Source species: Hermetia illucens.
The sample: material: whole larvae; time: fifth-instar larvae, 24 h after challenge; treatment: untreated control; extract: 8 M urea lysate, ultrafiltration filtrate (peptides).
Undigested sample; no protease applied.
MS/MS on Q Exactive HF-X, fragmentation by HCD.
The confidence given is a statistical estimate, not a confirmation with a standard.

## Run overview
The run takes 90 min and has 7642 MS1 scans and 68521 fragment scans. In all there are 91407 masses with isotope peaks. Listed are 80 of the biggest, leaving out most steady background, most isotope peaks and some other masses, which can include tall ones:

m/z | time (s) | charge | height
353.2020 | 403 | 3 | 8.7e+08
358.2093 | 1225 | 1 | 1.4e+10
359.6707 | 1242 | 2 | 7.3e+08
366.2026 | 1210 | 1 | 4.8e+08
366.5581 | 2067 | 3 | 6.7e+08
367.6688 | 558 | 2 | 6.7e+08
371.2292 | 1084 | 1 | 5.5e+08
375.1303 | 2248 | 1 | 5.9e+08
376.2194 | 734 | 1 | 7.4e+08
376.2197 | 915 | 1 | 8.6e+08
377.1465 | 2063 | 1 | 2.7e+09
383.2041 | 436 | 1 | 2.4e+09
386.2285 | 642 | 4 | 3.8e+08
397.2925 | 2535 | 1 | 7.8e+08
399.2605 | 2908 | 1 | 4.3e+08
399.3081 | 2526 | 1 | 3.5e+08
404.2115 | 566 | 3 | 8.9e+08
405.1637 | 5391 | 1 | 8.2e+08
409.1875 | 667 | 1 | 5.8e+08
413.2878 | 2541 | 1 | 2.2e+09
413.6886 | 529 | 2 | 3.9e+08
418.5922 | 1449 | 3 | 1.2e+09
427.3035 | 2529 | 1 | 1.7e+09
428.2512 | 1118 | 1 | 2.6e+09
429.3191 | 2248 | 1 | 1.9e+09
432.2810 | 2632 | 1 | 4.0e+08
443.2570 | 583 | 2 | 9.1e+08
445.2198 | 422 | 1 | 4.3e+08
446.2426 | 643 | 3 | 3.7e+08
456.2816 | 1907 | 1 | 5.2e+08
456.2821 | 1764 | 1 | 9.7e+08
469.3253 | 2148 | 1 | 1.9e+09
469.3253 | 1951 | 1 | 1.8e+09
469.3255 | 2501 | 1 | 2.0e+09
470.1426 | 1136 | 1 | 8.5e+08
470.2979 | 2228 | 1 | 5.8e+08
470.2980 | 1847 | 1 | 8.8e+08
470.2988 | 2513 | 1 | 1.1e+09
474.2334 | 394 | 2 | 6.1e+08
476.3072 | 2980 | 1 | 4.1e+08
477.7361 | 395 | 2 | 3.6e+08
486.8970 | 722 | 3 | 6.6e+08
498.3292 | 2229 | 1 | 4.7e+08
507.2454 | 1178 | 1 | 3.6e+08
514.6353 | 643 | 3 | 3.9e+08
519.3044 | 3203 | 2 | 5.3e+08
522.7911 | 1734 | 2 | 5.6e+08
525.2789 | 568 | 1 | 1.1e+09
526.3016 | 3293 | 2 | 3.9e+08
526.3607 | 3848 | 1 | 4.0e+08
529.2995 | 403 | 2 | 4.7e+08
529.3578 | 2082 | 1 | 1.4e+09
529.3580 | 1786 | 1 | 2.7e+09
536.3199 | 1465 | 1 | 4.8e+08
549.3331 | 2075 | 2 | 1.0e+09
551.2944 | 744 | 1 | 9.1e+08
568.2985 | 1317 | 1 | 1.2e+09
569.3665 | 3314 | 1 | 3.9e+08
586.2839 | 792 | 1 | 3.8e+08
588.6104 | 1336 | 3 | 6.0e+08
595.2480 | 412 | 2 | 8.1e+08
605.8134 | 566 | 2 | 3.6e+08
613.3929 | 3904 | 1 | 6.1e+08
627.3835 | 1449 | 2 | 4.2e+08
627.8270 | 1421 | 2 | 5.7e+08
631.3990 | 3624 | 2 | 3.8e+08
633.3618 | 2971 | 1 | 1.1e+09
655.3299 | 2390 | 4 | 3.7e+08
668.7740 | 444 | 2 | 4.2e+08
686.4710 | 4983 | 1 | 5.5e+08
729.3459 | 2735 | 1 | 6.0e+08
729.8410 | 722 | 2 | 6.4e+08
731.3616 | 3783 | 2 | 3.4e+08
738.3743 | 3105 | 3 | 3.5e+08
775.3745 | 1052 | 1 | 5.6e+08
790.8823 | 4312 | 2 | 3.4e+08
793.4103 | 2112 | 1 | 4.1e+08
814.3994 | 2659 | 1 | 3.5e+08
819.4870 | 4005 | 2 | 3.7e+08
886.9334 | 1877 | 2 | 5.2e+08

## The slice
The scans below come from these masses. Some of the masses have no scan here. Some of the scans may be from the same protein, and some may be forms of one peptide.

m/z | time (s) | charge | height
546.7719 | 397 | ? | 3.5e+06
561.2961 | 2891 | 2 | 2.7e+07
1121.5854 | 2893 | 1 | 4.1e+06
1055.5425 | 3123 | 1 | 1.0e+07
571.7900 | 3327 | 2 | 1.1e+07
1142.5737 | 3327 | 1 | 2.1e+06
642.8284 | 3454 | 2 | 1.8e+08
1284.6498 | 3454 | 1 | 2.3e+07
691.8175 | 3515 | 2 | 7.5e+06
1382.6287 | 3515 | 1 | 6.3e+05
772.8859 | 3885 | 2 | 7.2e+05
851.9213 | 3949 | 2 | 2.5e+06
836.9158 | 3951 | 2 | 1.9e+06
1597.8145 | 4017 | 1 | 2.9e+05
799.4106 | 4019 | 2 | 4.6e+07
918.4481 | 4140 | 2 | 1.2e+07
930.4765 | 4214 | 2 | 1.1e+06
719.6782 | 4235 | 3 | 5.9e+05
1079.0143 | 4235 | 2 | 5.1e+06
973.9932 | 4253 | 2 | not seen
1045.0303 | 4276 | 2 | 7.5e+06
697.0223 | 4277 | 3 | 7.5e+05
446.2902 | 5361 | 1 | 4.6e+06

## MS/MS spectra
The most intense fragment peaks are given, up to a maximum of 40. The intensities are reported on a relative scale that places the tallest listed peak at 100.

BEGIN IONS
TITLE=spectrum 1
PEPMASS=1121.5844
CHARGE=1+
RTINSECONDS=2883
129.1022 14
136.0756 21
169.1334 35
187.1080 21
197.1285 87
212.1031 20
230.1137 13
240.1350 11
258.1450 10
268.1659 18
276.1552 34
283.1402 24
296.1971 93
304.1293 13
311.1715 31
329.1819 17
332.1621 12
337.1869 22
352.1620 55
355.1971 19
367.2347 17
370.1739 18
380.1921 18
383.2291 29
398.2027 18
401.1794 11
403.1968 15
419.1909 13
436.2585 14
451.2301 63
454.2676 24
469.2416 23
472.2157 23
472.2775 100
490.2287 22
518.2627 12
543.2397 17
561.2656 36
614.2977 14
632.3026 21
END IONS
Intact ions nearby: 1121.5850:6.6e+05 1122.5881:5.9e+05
Peak assignments: 276.1552 y3 +VSA, 472.2775 y5 +PV, 230.1137 b3 +AAS, 329.1819 b4 +V, 258.1450 y3-H2O, 561.2656 b6-H2O, 632.3026 b7-H2O, 268.1659 APV internal, 296.1971 PVV internal, 355.1971 SAPV internal, 367.2347 APVV internal, 383.2291 PVVS internal, 419.1909 YSAP internal, 136.0756 Imm-Y
Match: AASVYSAPVVSA
Reliability: very likely
Protein: Uncharacterized protein (HERILL_LOCUS4050, A0A7R8UHV2)

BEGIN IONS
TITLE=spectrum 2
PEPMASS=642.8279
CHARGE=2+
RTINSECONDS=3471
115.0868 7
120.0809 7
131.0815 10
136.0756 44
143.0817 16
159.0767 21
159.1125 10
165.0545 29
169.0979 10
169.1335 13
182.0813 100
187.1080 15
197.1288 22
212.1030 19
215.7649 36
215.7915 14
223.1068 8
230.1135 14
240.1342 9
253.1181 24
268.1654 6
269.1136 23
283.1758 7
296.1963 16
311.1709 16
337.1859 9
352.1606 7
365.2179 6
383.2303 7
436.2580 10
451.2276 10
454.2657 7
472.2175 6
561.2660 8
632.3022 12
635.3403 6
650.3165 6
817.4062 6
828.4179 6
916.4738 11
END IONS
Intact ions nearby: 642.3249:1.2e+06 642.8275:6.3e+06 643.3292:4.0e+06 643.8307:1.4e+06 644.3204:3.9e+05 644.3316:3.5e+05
Peak assignments: 182.0813 y1 +Y, 253.1181 y2 +A, 635.3403 y6, 143.0817 b2 +AA, 230.1135 b3 +S, 650.3165 b7, 212.1030 b3-H2O, 311.1709 b4-H2O, 561.2660 b6-H2O, 632.3022 b7-H2O, 828.4179 b9-H2O, 115.0868 a2, 131.0815 AS-CO internal, 159.0767 AS internal, 159.1125 SV-CO internal, 169.0979 AP internal, 169.1335 PV-CO internal, 187.1080 SV internal, 197.1288 PV internal, 268.1654 APV internal, 296.1963 PVV internal, 383.2303 PVVS internal, 454.2657 PVVSA internal, 136.0756 Imm-Y
Match: AASVYSAPVVSAY
Reliability: very likely
Protein: Uncharacterized protein (HERILL_LOCUS4050, A0A7R8UHV2)

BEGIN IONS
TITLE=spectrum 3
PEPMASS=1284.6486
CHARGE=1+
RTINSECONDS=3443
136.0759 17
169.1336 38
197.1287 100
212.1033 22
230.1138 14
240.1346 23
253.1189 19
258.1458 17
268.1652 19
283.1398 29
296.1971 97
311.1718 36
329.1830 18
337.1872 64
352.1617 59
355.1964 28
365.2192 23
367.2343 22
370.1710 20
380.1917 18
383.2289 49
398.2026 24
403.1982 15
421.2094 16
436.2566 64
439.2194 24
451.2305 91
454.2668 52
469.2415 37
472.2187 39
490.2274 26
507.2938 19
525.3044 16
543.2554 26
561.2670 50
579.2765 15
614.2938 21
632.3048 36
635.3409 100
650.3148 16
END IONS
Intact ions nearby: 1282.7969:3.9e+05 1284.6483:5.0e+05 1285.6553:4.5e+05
Same neutral mass as scan 2, at another charge and at about the same time. Recurring here: that scan's b3, b7, y2 and y6.
Peak assignments: 253.1189 y2 +AY, 439.2194 y4 +VS, 635.3409 y6 +PV, 230.1138 b3 +AAS, 329.1830 b4 +V, 579.2765 b6 +YS, 650.3148 b7 +A, 421.2094 y4-H2O, 561.2670 b6-H2O, 632.3048 b7-H2O, 240.1346 ASV-H2O internal, 258.1458 ASV internal, 268.1652 APV internal, 296.1971 PVV internal, 355.1964 SAPV internal, 367.2343 APVV internal, 383.2289 PVVS internal, 454.2668 PVVSA internal, 136.0759 Imm-Y
Match: AASVYSAPVVSAY
Reliability: near certain
Protein: Uncharacterized protein (HERILL_LOCUS4050, A0A7R8UHV2)

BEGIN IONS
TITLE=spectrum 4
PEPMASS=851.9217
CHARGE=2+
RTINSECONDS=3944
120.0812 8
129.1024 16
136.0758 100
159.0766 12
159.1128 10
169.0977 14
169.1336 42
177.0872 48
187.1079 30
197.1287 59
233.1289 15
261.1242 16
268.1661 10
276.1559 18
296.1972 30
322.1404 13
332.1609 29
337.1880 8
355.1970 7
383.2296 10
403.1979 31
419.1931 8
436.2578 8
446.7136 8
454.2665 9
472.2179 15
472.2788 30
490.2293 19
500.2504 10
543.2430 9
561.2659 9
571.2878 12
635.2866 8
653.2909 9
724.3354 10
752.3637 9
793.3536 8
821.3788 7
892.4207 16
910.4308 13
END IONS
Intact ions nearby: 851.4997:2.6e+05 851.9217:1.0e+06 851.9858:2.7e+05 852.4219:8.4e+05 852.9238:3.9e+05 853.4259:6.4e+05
Peak assignments: 177.0872 y2 +SA, 261.1242 b2 +PY, 332.1609 b3 +A, 403.1979 b4 +A, 490.2293 b5 +S, 752.3637 b7 +VY, 910.4308 b9 +SA, 159.0766 y2-H2O, 322.1404 y3-H2O, 472.2179 b5-H2O, 571.2878 b6-H2O, 821.3788 b8-H2O, 892.4207 b9-H2O, 233.1289 a2, 159.1128 SV-CO internal, 169.0977 AP internal, 169.1336 PV-CO internal, 187.1079 SV internal, 197.1287 PV internal, 268.1661 APV internal, 296.1972 PVV internal, 355.1970 SAPV internal, 383.2296 PVVS internal, 419.1931 YSAP internal, 454.2665 PVVSA internal, 136.0758 Imm-Y
Match: PYAASVYSAPVVSAYSA
Reliability: very likely
Protein: Uncharacterized protein (HERILL_LOCUS4050, A0A7R8UHV2)

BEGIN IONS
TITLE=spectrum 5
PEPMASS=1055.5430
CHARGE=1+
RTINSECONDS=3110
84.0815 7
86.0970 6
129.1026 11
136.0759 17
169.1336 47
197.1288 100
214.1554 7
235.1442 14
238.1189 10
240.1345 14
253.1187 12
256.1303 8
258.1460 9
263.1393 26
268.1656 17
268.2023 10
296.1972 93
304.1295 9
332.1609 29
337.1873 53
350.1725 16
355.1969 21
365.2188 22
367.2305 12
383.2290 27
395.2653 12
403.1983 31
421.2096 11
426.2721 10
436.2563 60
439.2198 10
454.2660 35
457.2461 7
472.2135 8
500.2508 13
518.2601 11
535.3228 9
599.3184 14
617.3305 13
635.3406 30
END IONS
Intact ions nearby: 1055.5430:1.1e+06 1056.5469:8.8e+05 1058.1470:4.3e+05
Against scan 2, the neutral mass is about 229.11 Da lighter. Shared peaks include scan 2's y2 and y6. Shifted by that mass: that scan's b7 to 421.2096 (b4 here).
Peak assignments: 253.1187 y2 +AY, 439.2198 y4 +VS, 635.3406 y6 +PV, 263.1393 b2 +VY, 350.1725 b3 +S, 421.2096 b4 +A, 518.2601 b5 +P, 617.3305 b6 +V, 500.2508 b5-H2O, 599.3184 b6-H2O, 235.1442 a2, 238.1189 SAP-H2O internal, 240.1345 VSA-H2O internal, 256.1303 SAP internal, 258.1460 VSA internal, 268.1656 APV internal, 296.1972 PVV internal, 355.1969 SAPV internal, 383.2290 PVVS internal, 454.2660 PVVSA internal, 136.0759 Imm-Y
Match: VYSAPVVSAY
Reliability: near certain
Protein: Uncharacterized protein (HERILL_LOCUS4050, A0A7R8UHV2)

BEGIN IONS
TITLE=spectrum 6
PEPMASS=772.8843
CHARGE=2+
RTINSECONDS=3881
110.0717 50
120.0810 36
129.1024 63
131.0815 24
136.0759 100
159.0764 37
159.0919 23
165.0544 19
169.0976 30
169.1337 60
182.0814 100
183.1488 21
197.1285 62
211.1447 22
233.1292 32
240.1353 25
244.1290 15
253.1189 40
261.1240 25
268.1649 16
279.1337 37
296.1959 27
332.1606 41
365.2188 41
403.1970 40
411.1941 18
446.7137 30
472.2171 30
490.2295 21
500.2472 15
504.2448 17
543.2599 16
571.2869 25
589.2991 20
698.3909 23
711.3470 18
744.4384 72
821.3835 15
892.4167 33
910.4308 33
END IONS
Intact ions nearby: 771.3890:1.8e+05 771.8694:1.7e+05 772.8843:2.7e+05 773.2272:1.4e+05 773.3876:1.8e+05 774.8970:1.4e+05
Relative to scan 4, this peptide measures about 158.07 Da lighter. Shared peaks include scan 4's b2, b3, b4, b5 and b9.
Peak assignments: 182.0814 y1 +Y, 253.1189 y2 +A, 261.1240 b2 +PY, 332.1606 b3 +A, 403.1970 b4 +A, 490.2295 b5 +S, 589.2991 b6 +V, 910.4308 b9 +YSA, 472.2171 b5-H2O, 571.2869 b6-H2O, 821.3835 b8-H2O, 892.4167 b9-H2O, 233.1292 a2, 131.0815 AS-CO internal, 159.0764 AS internal, 169.0976 AP internal, 169.1337 PV-CO internal, 197.1285 PV internal, 268.1649 APV internal, 296.1959 PVV internal, 136.0759 Imm-Y
Match: PYAASVYSAPVVSAY
Reliability: near certain
Protein: Uncharacterized protein (HERILL_LOCUS4050, A0A7R8UHV2)

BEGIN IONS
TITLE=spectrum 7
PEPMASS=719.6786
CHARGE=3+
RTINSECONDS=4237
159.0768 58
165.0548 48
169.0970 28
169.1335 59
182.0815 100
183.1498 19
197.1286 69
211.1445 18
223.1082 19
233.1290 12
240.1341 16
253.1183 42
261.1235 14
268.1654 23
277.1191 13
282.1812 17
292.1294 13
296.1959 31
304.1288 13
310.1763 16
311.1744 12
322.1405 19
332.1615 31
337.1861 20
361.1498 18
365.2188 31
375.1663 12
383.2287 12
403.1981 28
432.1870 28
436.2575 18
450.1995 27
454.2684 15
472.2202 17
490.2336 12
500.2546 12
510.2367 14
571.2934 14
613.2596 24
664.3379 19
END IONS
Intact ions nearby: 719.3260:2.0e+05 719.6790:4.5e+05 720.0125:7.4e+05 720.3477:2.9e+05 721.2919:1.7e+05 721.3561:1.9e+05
Peak assignments: 182.0815 y1 +Y, 253.1183 y2 +A, 159.0768 b2 +SA, 322.1405 b3 +Y, 450.1995 b5 +GA, 613.2596 b6 +Y, 304.1288 b3-H2O, 361.1498 b4-H2O, 432.1870 b5-H2O, 268.1654 APV internal, 292.1294 AYG internal, 296.1959 PVV internal, 332.1615 AYP internal, 383.2287 PVVS internal, 403.1981 PYAA internal, 454.2684 PVVSA internal, 490.2336 PYAAS internal
Match: SAYGAYPYAASVYSAPVVSAY
Reliability: very likely
Protein: Uncharacterized protein (HERILL_LOCUS4050, A0A7R8UHV2)

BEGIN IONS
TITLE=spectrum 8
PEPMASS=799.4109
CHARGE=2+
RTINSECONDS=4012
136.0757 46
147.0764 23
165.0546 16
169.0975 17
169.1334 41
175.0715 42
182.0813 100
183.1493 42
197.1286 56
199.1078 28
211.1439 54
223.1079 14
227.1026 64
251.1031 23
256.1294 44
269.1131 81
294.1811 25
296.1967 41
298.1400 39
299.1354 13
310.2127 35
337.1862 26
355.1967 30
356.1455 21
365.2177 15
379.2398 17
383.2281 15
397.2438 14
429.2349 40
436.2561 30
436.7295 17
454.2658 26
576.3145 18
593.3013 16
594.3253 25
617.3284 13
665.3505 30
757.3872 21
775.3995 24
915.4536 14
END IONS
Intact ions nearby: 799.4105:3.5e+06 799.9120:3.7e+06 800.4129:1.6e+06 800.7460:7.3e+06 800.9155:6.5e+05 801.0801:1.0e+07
Peak assignments: 182.0813 y1 +Y, 269.1131 y2 +S, 356.1455 y3 +S, 665.3505 y6 +PIV, 256.1294 b3 +SAP, 355.1967 b4 +V, 454.2658 b5 +V, 775.3995 b8 +SAY, 251.1031 y2-H2O, 337.1862 b4-H2O, 436.2561 b5-H2O, 594.3253 b7-H2O, 757.3872 b8-H2O, 915.4536 b10-H2O, 147.0764 SS-CO internal, 169.0975 AP internal, 169.1334 PV-CO internal, 175.0715 SS internal, 183.1493 PI-CO internal, 197.1286 PV internal, 211.1439 PI internal, 296.1967 PVV internal, 310.2127 PIV internal, 383.2281 PVVS internal, 397.2438 PIVS internal, 617.3284 PVVSAY internal, 136.0757 Imm-Y
Match: SAPVVSAYSAPIVSSY
Reliability: near certain
Protein: Uncharacterized protein (HERILL_LOCUS4050, A0A7R8UHV2)

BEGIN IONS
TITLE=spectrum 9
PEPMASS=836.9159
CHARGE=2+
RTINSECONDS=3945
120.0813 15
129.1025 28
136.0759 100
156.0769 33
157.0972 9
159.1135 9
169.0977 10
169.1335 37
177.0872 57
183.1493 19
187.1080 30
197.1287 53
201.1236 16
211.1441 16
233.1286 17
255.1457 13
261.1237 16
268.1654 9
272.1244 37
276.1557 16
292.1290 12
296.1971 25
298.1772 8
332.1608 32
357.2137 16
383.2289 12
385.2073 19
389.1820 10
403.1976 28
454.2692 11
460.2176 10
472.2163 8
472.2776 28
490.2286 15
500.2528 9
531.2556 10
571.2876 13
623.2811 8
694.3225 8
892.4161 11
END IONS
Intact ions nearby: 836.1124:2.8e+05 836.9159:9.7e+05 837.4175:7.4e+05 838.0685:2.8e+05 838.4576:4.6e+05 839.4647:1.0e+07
Peak assignments: 177.0872 y2 +SA, 276.1557 y3 +V, 472.2776 y5 +PV, 292.1290 b3 +GAY, 389.1820 b4 +P, 623.2811 b6 +YA, 694.3225 b7 +A, 357.2137 y4-H2O, 454.2692 y5-H2O, 268.1654 APV internal, 296.1971 PVV internal, 332.1608 AYP internal, 383.2289 PVVS internal, 403.1976 PYAA internal, 490.2286 PYAAS internal, 136.0759 Imm-Y
Match: GAYPYAASVYSAPVVSA
Reliability: very likely
Protein: Uncharacterized protein (HERILL_LOCUS4050, A0A7R8UHV2)

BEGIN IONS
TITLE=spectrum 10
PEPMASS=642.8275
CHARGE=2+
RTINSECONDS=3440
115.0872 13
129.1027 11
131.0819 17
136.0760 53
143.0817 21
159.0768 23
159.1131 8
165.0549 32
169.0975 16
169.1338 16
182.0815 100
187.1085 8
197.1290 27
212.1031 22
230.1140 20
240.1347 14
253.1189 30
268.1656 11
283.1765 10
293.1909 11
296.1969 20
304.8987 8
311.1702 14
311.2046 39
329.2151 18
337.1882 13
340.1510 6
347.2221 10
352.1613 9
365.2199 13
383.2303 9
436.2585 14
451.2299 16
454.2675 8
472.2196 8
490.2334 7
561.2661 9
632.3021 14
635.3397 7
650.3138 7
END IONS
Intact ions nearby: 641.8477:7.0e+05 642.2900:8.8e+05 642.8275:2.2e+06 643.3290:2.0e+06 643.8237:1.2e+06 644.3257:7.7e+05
Same precursor as scan 2. Shared peaks include that scan's b2, b3, b7, y1, y2 and y6.
Peak assignments: 182.0815 y1 +Y, 253.1189 y2 +A, 340.1510 y3 +S, 635.3397 y6 +PVV, 143.0817 b2 +AA, 230.1140 b3 +S, 650.3138 b7, 212.1031 b3-H2O, 311.1702 b4-H2O, 561.2661 b6-H2O, 632.3021 b7-H2O, 115.0872 a2, 131.0819 AS-CO internal, 159.0768 AS internal, 159.1131 SV-CO internal, 169.0975 AP internal, 169.1338 PV-CO internal, 187.1085 SV internal, 197.1290 PV internal, 268.1656 APV internal, 296.1969 PVV internal, 383.2303 PVVS internal, 454.2675 PVVSA internal, 136.0760 Imm-Y
Match: AASVYSAPVVSAY
Reliability: near certain
Protein: Uncharacterized protein (HERILL_LOCUS4050, A0A7R8UHV2)

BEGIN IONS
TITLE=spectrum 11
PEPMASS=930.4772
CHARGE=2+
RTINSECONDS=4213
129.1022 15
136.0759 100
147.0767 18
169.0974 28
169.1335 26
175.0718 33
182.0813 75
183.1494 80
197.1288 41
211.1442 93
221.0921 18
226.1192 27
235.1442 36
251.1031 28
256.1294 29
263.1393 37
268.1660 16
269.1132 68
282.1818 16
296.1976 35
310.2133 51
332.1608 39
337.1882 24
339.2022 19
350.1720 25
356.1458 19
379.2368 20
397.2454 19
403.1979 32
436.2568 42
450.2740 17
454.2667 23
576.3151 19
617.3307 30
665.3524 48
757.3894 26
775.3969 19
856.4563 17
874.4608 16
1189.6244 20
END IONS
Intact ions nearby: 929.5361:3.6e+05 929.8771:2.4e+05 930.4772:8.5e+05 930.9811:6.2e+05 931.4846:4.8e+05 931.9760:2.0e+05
Compared with scan 8, this peptide measures about 262.13 Da heavier. Shared peaks include that scan's y1, y2, y3 and y6. Shifted by that mass: scan 8's b4 to 617.3307 (b6 here).
Peak assignments: 182.0813 y1 +Y, 269.1132 y2 +S, 356.1458 y3 +S, 665.3524 y6 +PIV, 263.1393 b2 +VY, 350.1720 b3 +S, 617.3307 b6 +APV, 874.4608 b9 +VSA, 251.1031 y2-H2O, 332.1608 b3-H2O, 403.1979 b4-H2O, 856.4563 b9-H2O, 235.1442 a2, 147.0767 SS-CO internal, 169.0974 AP internal, 169.1335 PV-CO internal, 175.0718 SS internal, 183.1494 PI-CO internal, 197.1288 PV internal, 211.1442 PI internal, 256.1294 SAP internal, 268.1660 APV internal, 282.1818 API internal, 296.1976 PVV internal, 310.2133 PIV internal, 397.2454 PIVS internal, 454.2667 PVVSA internal, 136.0759 Imm-Y
Match: VYSAPVVSAYSAPIVSSY
Reliability: very likely
Protein: Uncharacterized protein (HERILL_LOCUS4050, A0A7R8UHV2)

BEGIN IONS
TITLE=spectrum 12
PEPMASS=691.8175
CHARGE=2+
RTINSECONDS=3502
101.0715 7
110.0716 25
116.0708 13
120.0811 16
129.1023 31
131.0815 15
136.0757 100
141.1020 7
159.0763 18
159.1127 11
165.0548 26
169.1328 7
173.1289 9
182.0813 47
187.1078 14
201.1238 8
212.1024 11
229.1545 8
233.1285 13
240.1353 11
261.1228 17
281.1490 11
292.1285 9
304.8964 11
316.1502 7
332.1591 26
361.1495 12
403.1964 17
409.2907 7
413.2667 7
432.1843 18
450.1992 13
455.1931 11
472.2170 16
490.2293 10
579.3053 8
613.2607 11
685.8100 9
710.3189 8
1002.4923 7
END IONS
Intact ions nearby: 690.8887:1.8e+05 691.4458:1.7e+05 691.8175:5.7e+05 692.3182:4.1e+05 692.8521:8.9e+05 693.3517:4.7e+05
Compared with scan 7, the neutral mass is about 774.39 Da lighter. Recurring here: scan 7's b2, b5, b6 and y1.
Peak assignments: 182.0813 y1 +Y, 281.1490 y2 +V, 159.0763 b2 +SA, 450.1992 b5 +YGA, 613.2607 b6 +Y, 710.3189 b7 +P, 361.1495 b4-H2O, 432.1843 b5-H2O, 131.0815 a2, 292.1285 AYG internal, 332.1591 AYP internal, 403.1964 PYAA internal, 455.1931 YGAY internal, 490.2293 PYAAS internal, 136.0757 Imm-Y
Match: SAYGAYPYAASVY
Reliability: near certain
Protein: Uncharacterized protein (HERILL_LOCUS4050, A0A7R8UHV2)

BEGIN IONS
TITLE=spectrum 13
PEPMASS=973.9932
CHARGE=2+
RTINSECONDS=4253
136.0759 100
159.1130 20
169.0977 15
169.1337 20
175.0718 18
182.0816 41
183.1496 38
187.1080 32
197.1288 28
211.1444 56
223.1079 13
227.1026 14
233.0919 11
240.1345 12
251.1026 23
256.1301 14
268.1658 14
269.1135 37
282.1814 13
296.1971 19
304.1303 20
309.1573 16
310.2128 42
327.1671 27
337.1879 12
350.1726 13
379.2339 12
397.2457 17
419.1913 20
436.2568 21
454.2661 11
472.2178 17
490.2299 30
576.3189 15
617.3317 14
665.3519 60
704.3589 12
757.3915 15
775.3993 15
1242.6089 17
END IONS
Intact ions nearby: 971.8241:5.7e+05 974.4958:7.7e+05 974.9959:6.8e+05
Against scan 11, the neutral mass is about 87.03 Da heavier. Shared peaks include that scan's y1, y2 and y6. Moved by the same mass: scan 11's b2 to 350.1726 (b3 here), b6 to 704.3589 (b7 here).
Peak assignments: 182.0816 y1 +Y, 269.1135 y2 +S, 665.3519 y6, 187.1080 b2 +SV, 350.1726 b3 +Y, 704.3589 b7, 251.1026 y2-H2O, 169.0977 b2-H2O, 419.1913 b4-H2O, 490.2299 b5-H2O, 159.1130 a2, 169.1337 PV-CO internal, 175.0718 SS internal, 183.1496 PI-CO internal, 197.1288 PV internal, 211.1444 PI internal, 256.1301 SAP internal, 268.1658 APV internal, 282.1814 API internal, 296.1971 PVV internal, 310.2128 PIV internal, 397.2457 PIVS internal, 454.2661 PVVSA internal, 617.3317 PVVSAY internal, 136.0759 Imm-Y
Match: SVYSAPVVSAYSAPIVSSY
Reliability: very likely
Protein: Uncharacterized protein (HERILL_LOCUS4050, A0A7R8UHV2)

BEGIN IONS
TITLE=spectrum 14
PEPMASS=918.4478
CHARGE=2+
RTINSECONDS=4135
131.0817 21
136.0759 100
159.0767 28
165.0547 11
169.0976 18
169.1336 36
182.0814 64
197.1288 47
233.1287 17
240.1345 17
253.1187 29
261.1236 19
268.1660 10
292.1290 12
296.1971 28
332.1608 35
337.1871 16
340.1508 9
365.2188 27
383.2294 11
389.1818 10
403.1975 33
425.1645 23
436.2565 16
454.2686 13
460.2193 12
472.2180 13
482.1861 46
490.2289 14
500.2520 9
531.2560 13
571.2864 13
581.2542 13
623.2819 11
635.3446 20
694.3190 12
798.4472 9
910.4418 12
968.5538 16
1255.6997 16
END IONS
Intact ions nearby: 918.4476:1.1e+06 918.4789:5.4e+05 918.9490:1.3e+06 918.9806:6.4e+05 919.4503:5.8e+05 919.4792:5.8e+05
Compared with scan 9, the neutral mass is about 163.06 Da heavier. Recurring here: scan 9's b3, b4, b6 and b7. Shifted by that mass: scan 9's y2 to 340.1508 (y3 here), y5 to 635.3446 (y6 here).
Peak assignments: 182.0814 y1 +Y, 253.1187 y2 +A, 340.1508 y3 +S, 635.3446 y6 +PVV, 292.1290 b3 +GAY, 389.1818 b4 +P, 623.2819 b6 +YA, 694.3190 b7 +A, 268.1660 APV internal, 296.1971 PVV internal, 332.1608 AYP internal, 383.2294 PVVS internal, 403.1975 PYAA internal, 454.2686 PVVSA internal, 490.2289 PYAAS internal, 136.0759 Imm-Y
Match: GAYPYAASVYSAPVVSAY
Reliability: very likely
Protein: Uncharacterized protein (HERILL_LOCUS4050, A0A7R8UHV2)

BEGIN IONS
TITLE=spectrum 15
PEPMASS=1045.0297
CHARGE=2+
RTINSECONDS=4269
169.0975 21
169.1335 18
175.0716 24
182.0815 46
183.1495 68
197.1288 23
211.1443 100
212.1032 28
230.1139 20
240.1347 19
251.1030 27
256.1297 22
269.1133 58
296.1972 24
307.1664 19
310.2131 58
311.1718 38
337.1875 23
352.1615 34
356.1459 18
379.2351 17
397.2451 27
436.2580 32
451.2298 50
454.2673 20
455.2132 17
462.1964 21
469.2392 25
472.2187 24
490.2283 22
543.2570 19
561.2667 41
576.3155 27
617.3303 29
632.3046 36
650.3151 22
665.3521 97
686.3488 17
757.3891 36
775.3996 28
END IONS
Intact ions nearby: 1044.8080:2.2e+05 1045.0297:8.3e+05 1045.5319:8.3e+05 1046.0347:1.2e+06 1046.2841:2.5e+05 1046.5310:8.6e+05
Compared with scan 13, this peptide measures about 142.07 Da heavier. The peaks in common include scan 13's y1, y2 and y6.
Peak assignments: 182.0815 y1 +Y, 269.1133 y2 +S, 356.1459 y3 +S, 455.2132 y4 +V, 665.3521 y6 +PI, 230.1139 b3 +AAS, 650.3151 b7, 251.1030 y2-H2O, 212.1032 b3-H2O, 311.1718 b4-H2O, 561.2667 b6-H2O, 632.3046 b7-H2O, 256.1297 SAP internal, 296.1972 PVV internal, 310.2131 PIV internal, 397.2451 PIVS internal, 454.2673 PVVSA internal, 617.3303 PVVSAY internal
Match: AASVYSAPVVSAYSAPIVSSY
Reliability: very likely
Protein: Uncharacterized protein (HERILL_LOCUS4050, A0A7R8UHV2)

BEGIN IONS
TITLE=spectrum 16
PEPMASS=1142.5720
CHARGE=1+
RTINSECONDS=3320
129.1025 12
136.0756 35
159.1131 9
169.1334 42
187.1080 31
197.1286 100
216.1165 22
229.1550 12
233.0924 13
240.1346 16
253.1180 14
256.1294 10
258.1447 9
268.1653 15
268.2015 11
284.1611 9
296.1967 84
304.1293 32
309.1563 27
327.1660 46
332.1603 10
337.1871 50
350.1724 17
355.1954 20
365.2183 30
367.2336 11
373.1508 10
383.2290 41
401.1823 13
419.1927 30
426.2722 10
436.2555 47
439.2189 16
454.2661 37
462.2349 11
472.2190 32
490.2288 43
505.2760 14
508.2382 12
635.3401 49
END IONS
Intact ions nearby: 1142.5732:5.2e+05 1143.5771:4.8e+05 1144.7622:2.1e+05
Compared with scan 5, the neutral mass is about 87.03 Da heavier. Shared peaks include scan 5's y2, y4 and y6. Shifted by that mass: that scan's b2 to 350.1724 (b3 here), b4 to 508.2382 (b5 here).
Peak assignments: 253.1180 y2 +AY, 439.2189 y4 +VS, 635.3401 y6 +PV, 187.1080 b2 +SV, 350.1724 b3 +Y, 508.2382 b5 +SA, 490.2288 b5-H2O, 159.1131 a2, 240.1346 VSA-H2O internal, 256.1294 SAP internal, 258.1447 VSA internal, 268.1653 APV internal, 296.1967 PVV internal, 355.1954 SAPV internal, 367.2336 APVV internal, 383.2290 PVVS internal, 419.1927 YSAP internal, 454.2661 PVVSA internal, 136.0756 Imm-Y
Match: SVYSAPVVSAY
Reliability: near certain
Protein: Uncharacterized protein (HERILL_LOCUS4050, A0A7R8UHV2)

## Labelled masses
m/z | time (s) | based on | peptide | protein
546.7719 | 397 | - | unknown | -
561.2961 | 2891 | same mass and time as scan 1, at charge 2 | AASVYSAPVVSA | Uncharacterized protein (A0A7R8UHV2)
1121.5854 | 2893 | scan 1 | AASVYSAPVVSA | Uncharacterized protein (A0A7R8UHV2)
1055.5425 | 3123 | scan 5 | VYSAPVVSAY | Uncharacterized protein (A0A7R8UHV2)
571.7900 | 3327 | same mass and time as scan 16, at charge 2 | SVYSAPVVSAY | Uncharacterized protein (A0A7R8UHV2)
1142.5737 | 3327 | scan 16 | SVYSAPVVSAY | Uncharacterized protein (A0A7R8UHV2)
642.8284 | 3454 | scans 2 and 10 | AASVYSAPVVSAY | Uncharacterized protein (A0A7R8UHV2)
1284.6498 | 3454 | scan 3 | AASVYSAPVVSAY | Uncharacterized protein (A0A7R8UHV2)
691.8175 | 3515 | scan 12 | SAYGAYPYAASVY | Uncharacterized protein (A0A7R8UHV2)
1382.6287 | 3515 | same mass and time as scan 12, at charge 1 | SAYGAYPYAASVY | Uncharacterized protein (A0A7R8UHV2)
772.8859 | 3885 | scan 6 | PYAASVYSAPVVSAY | Uncharacterized protein (A0A7R8UHV2)
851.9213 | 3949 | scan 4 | PYAASVYSAPVVSAYSA | Uncharacterized protein (A0A7R8UHV2)
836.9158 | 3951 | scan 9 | GAYPYAASVYSAPVVSA | Uncharacterized protein (A0A7R8UHV2)
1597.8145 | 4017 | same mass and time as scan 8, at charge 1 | SAPVVSAYSAPIVSSY | Uncharacterized protein (A0A7R8UHV2)
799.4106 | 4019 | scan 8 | SAPVVSAYSAPIVSSY | Uncharacterized protein (A0A7R8UHV2)
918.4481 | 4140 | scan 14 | GAYPYAASVYSAPVVSAY | Uncharacterized protein (A0A7R8UHV2)
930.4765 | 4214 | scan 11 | VYSAPVVSAYSAPIVSSY | Uncharacterized protein (A0A7R8UHV2)
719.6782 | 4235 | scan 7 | SAYGAYPYAASVYSAPVVSAY | Uncharacterized protein (A0A7R8UHV2)
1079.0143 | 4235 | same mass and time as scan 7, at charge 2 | SAYGAYPYAASVYSAPVVSAY | Uncharacterized protein (A0A7R8UHV2)
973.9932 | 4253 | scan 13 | SVYSAPVVSAYSAPIVSSY | Uncharacterized protein (A0A7R8UHV2)
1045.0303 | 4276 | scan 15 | AASVYSAPVVSAYSAPIVSSY | Uncharacterized protein (A0A7R8UHV2)
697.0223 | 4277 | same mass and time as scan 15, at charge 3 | AASVYSAPVVSAYSAPIVSSY | Uncharacterized protein (A0A7R8UHV2)
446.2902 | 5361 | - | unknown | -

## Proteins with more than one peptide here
- Scans 1, 2, 3, 4, 5, 6, 7, 8, 9, 10, 11, 12, 13, 14, 15 and 16: 14 peptides of Uncharacterized protein (HERILL_LOCUS4050, A0A7R8UHV2). These scans cover residues 25-53 of its 78 residues.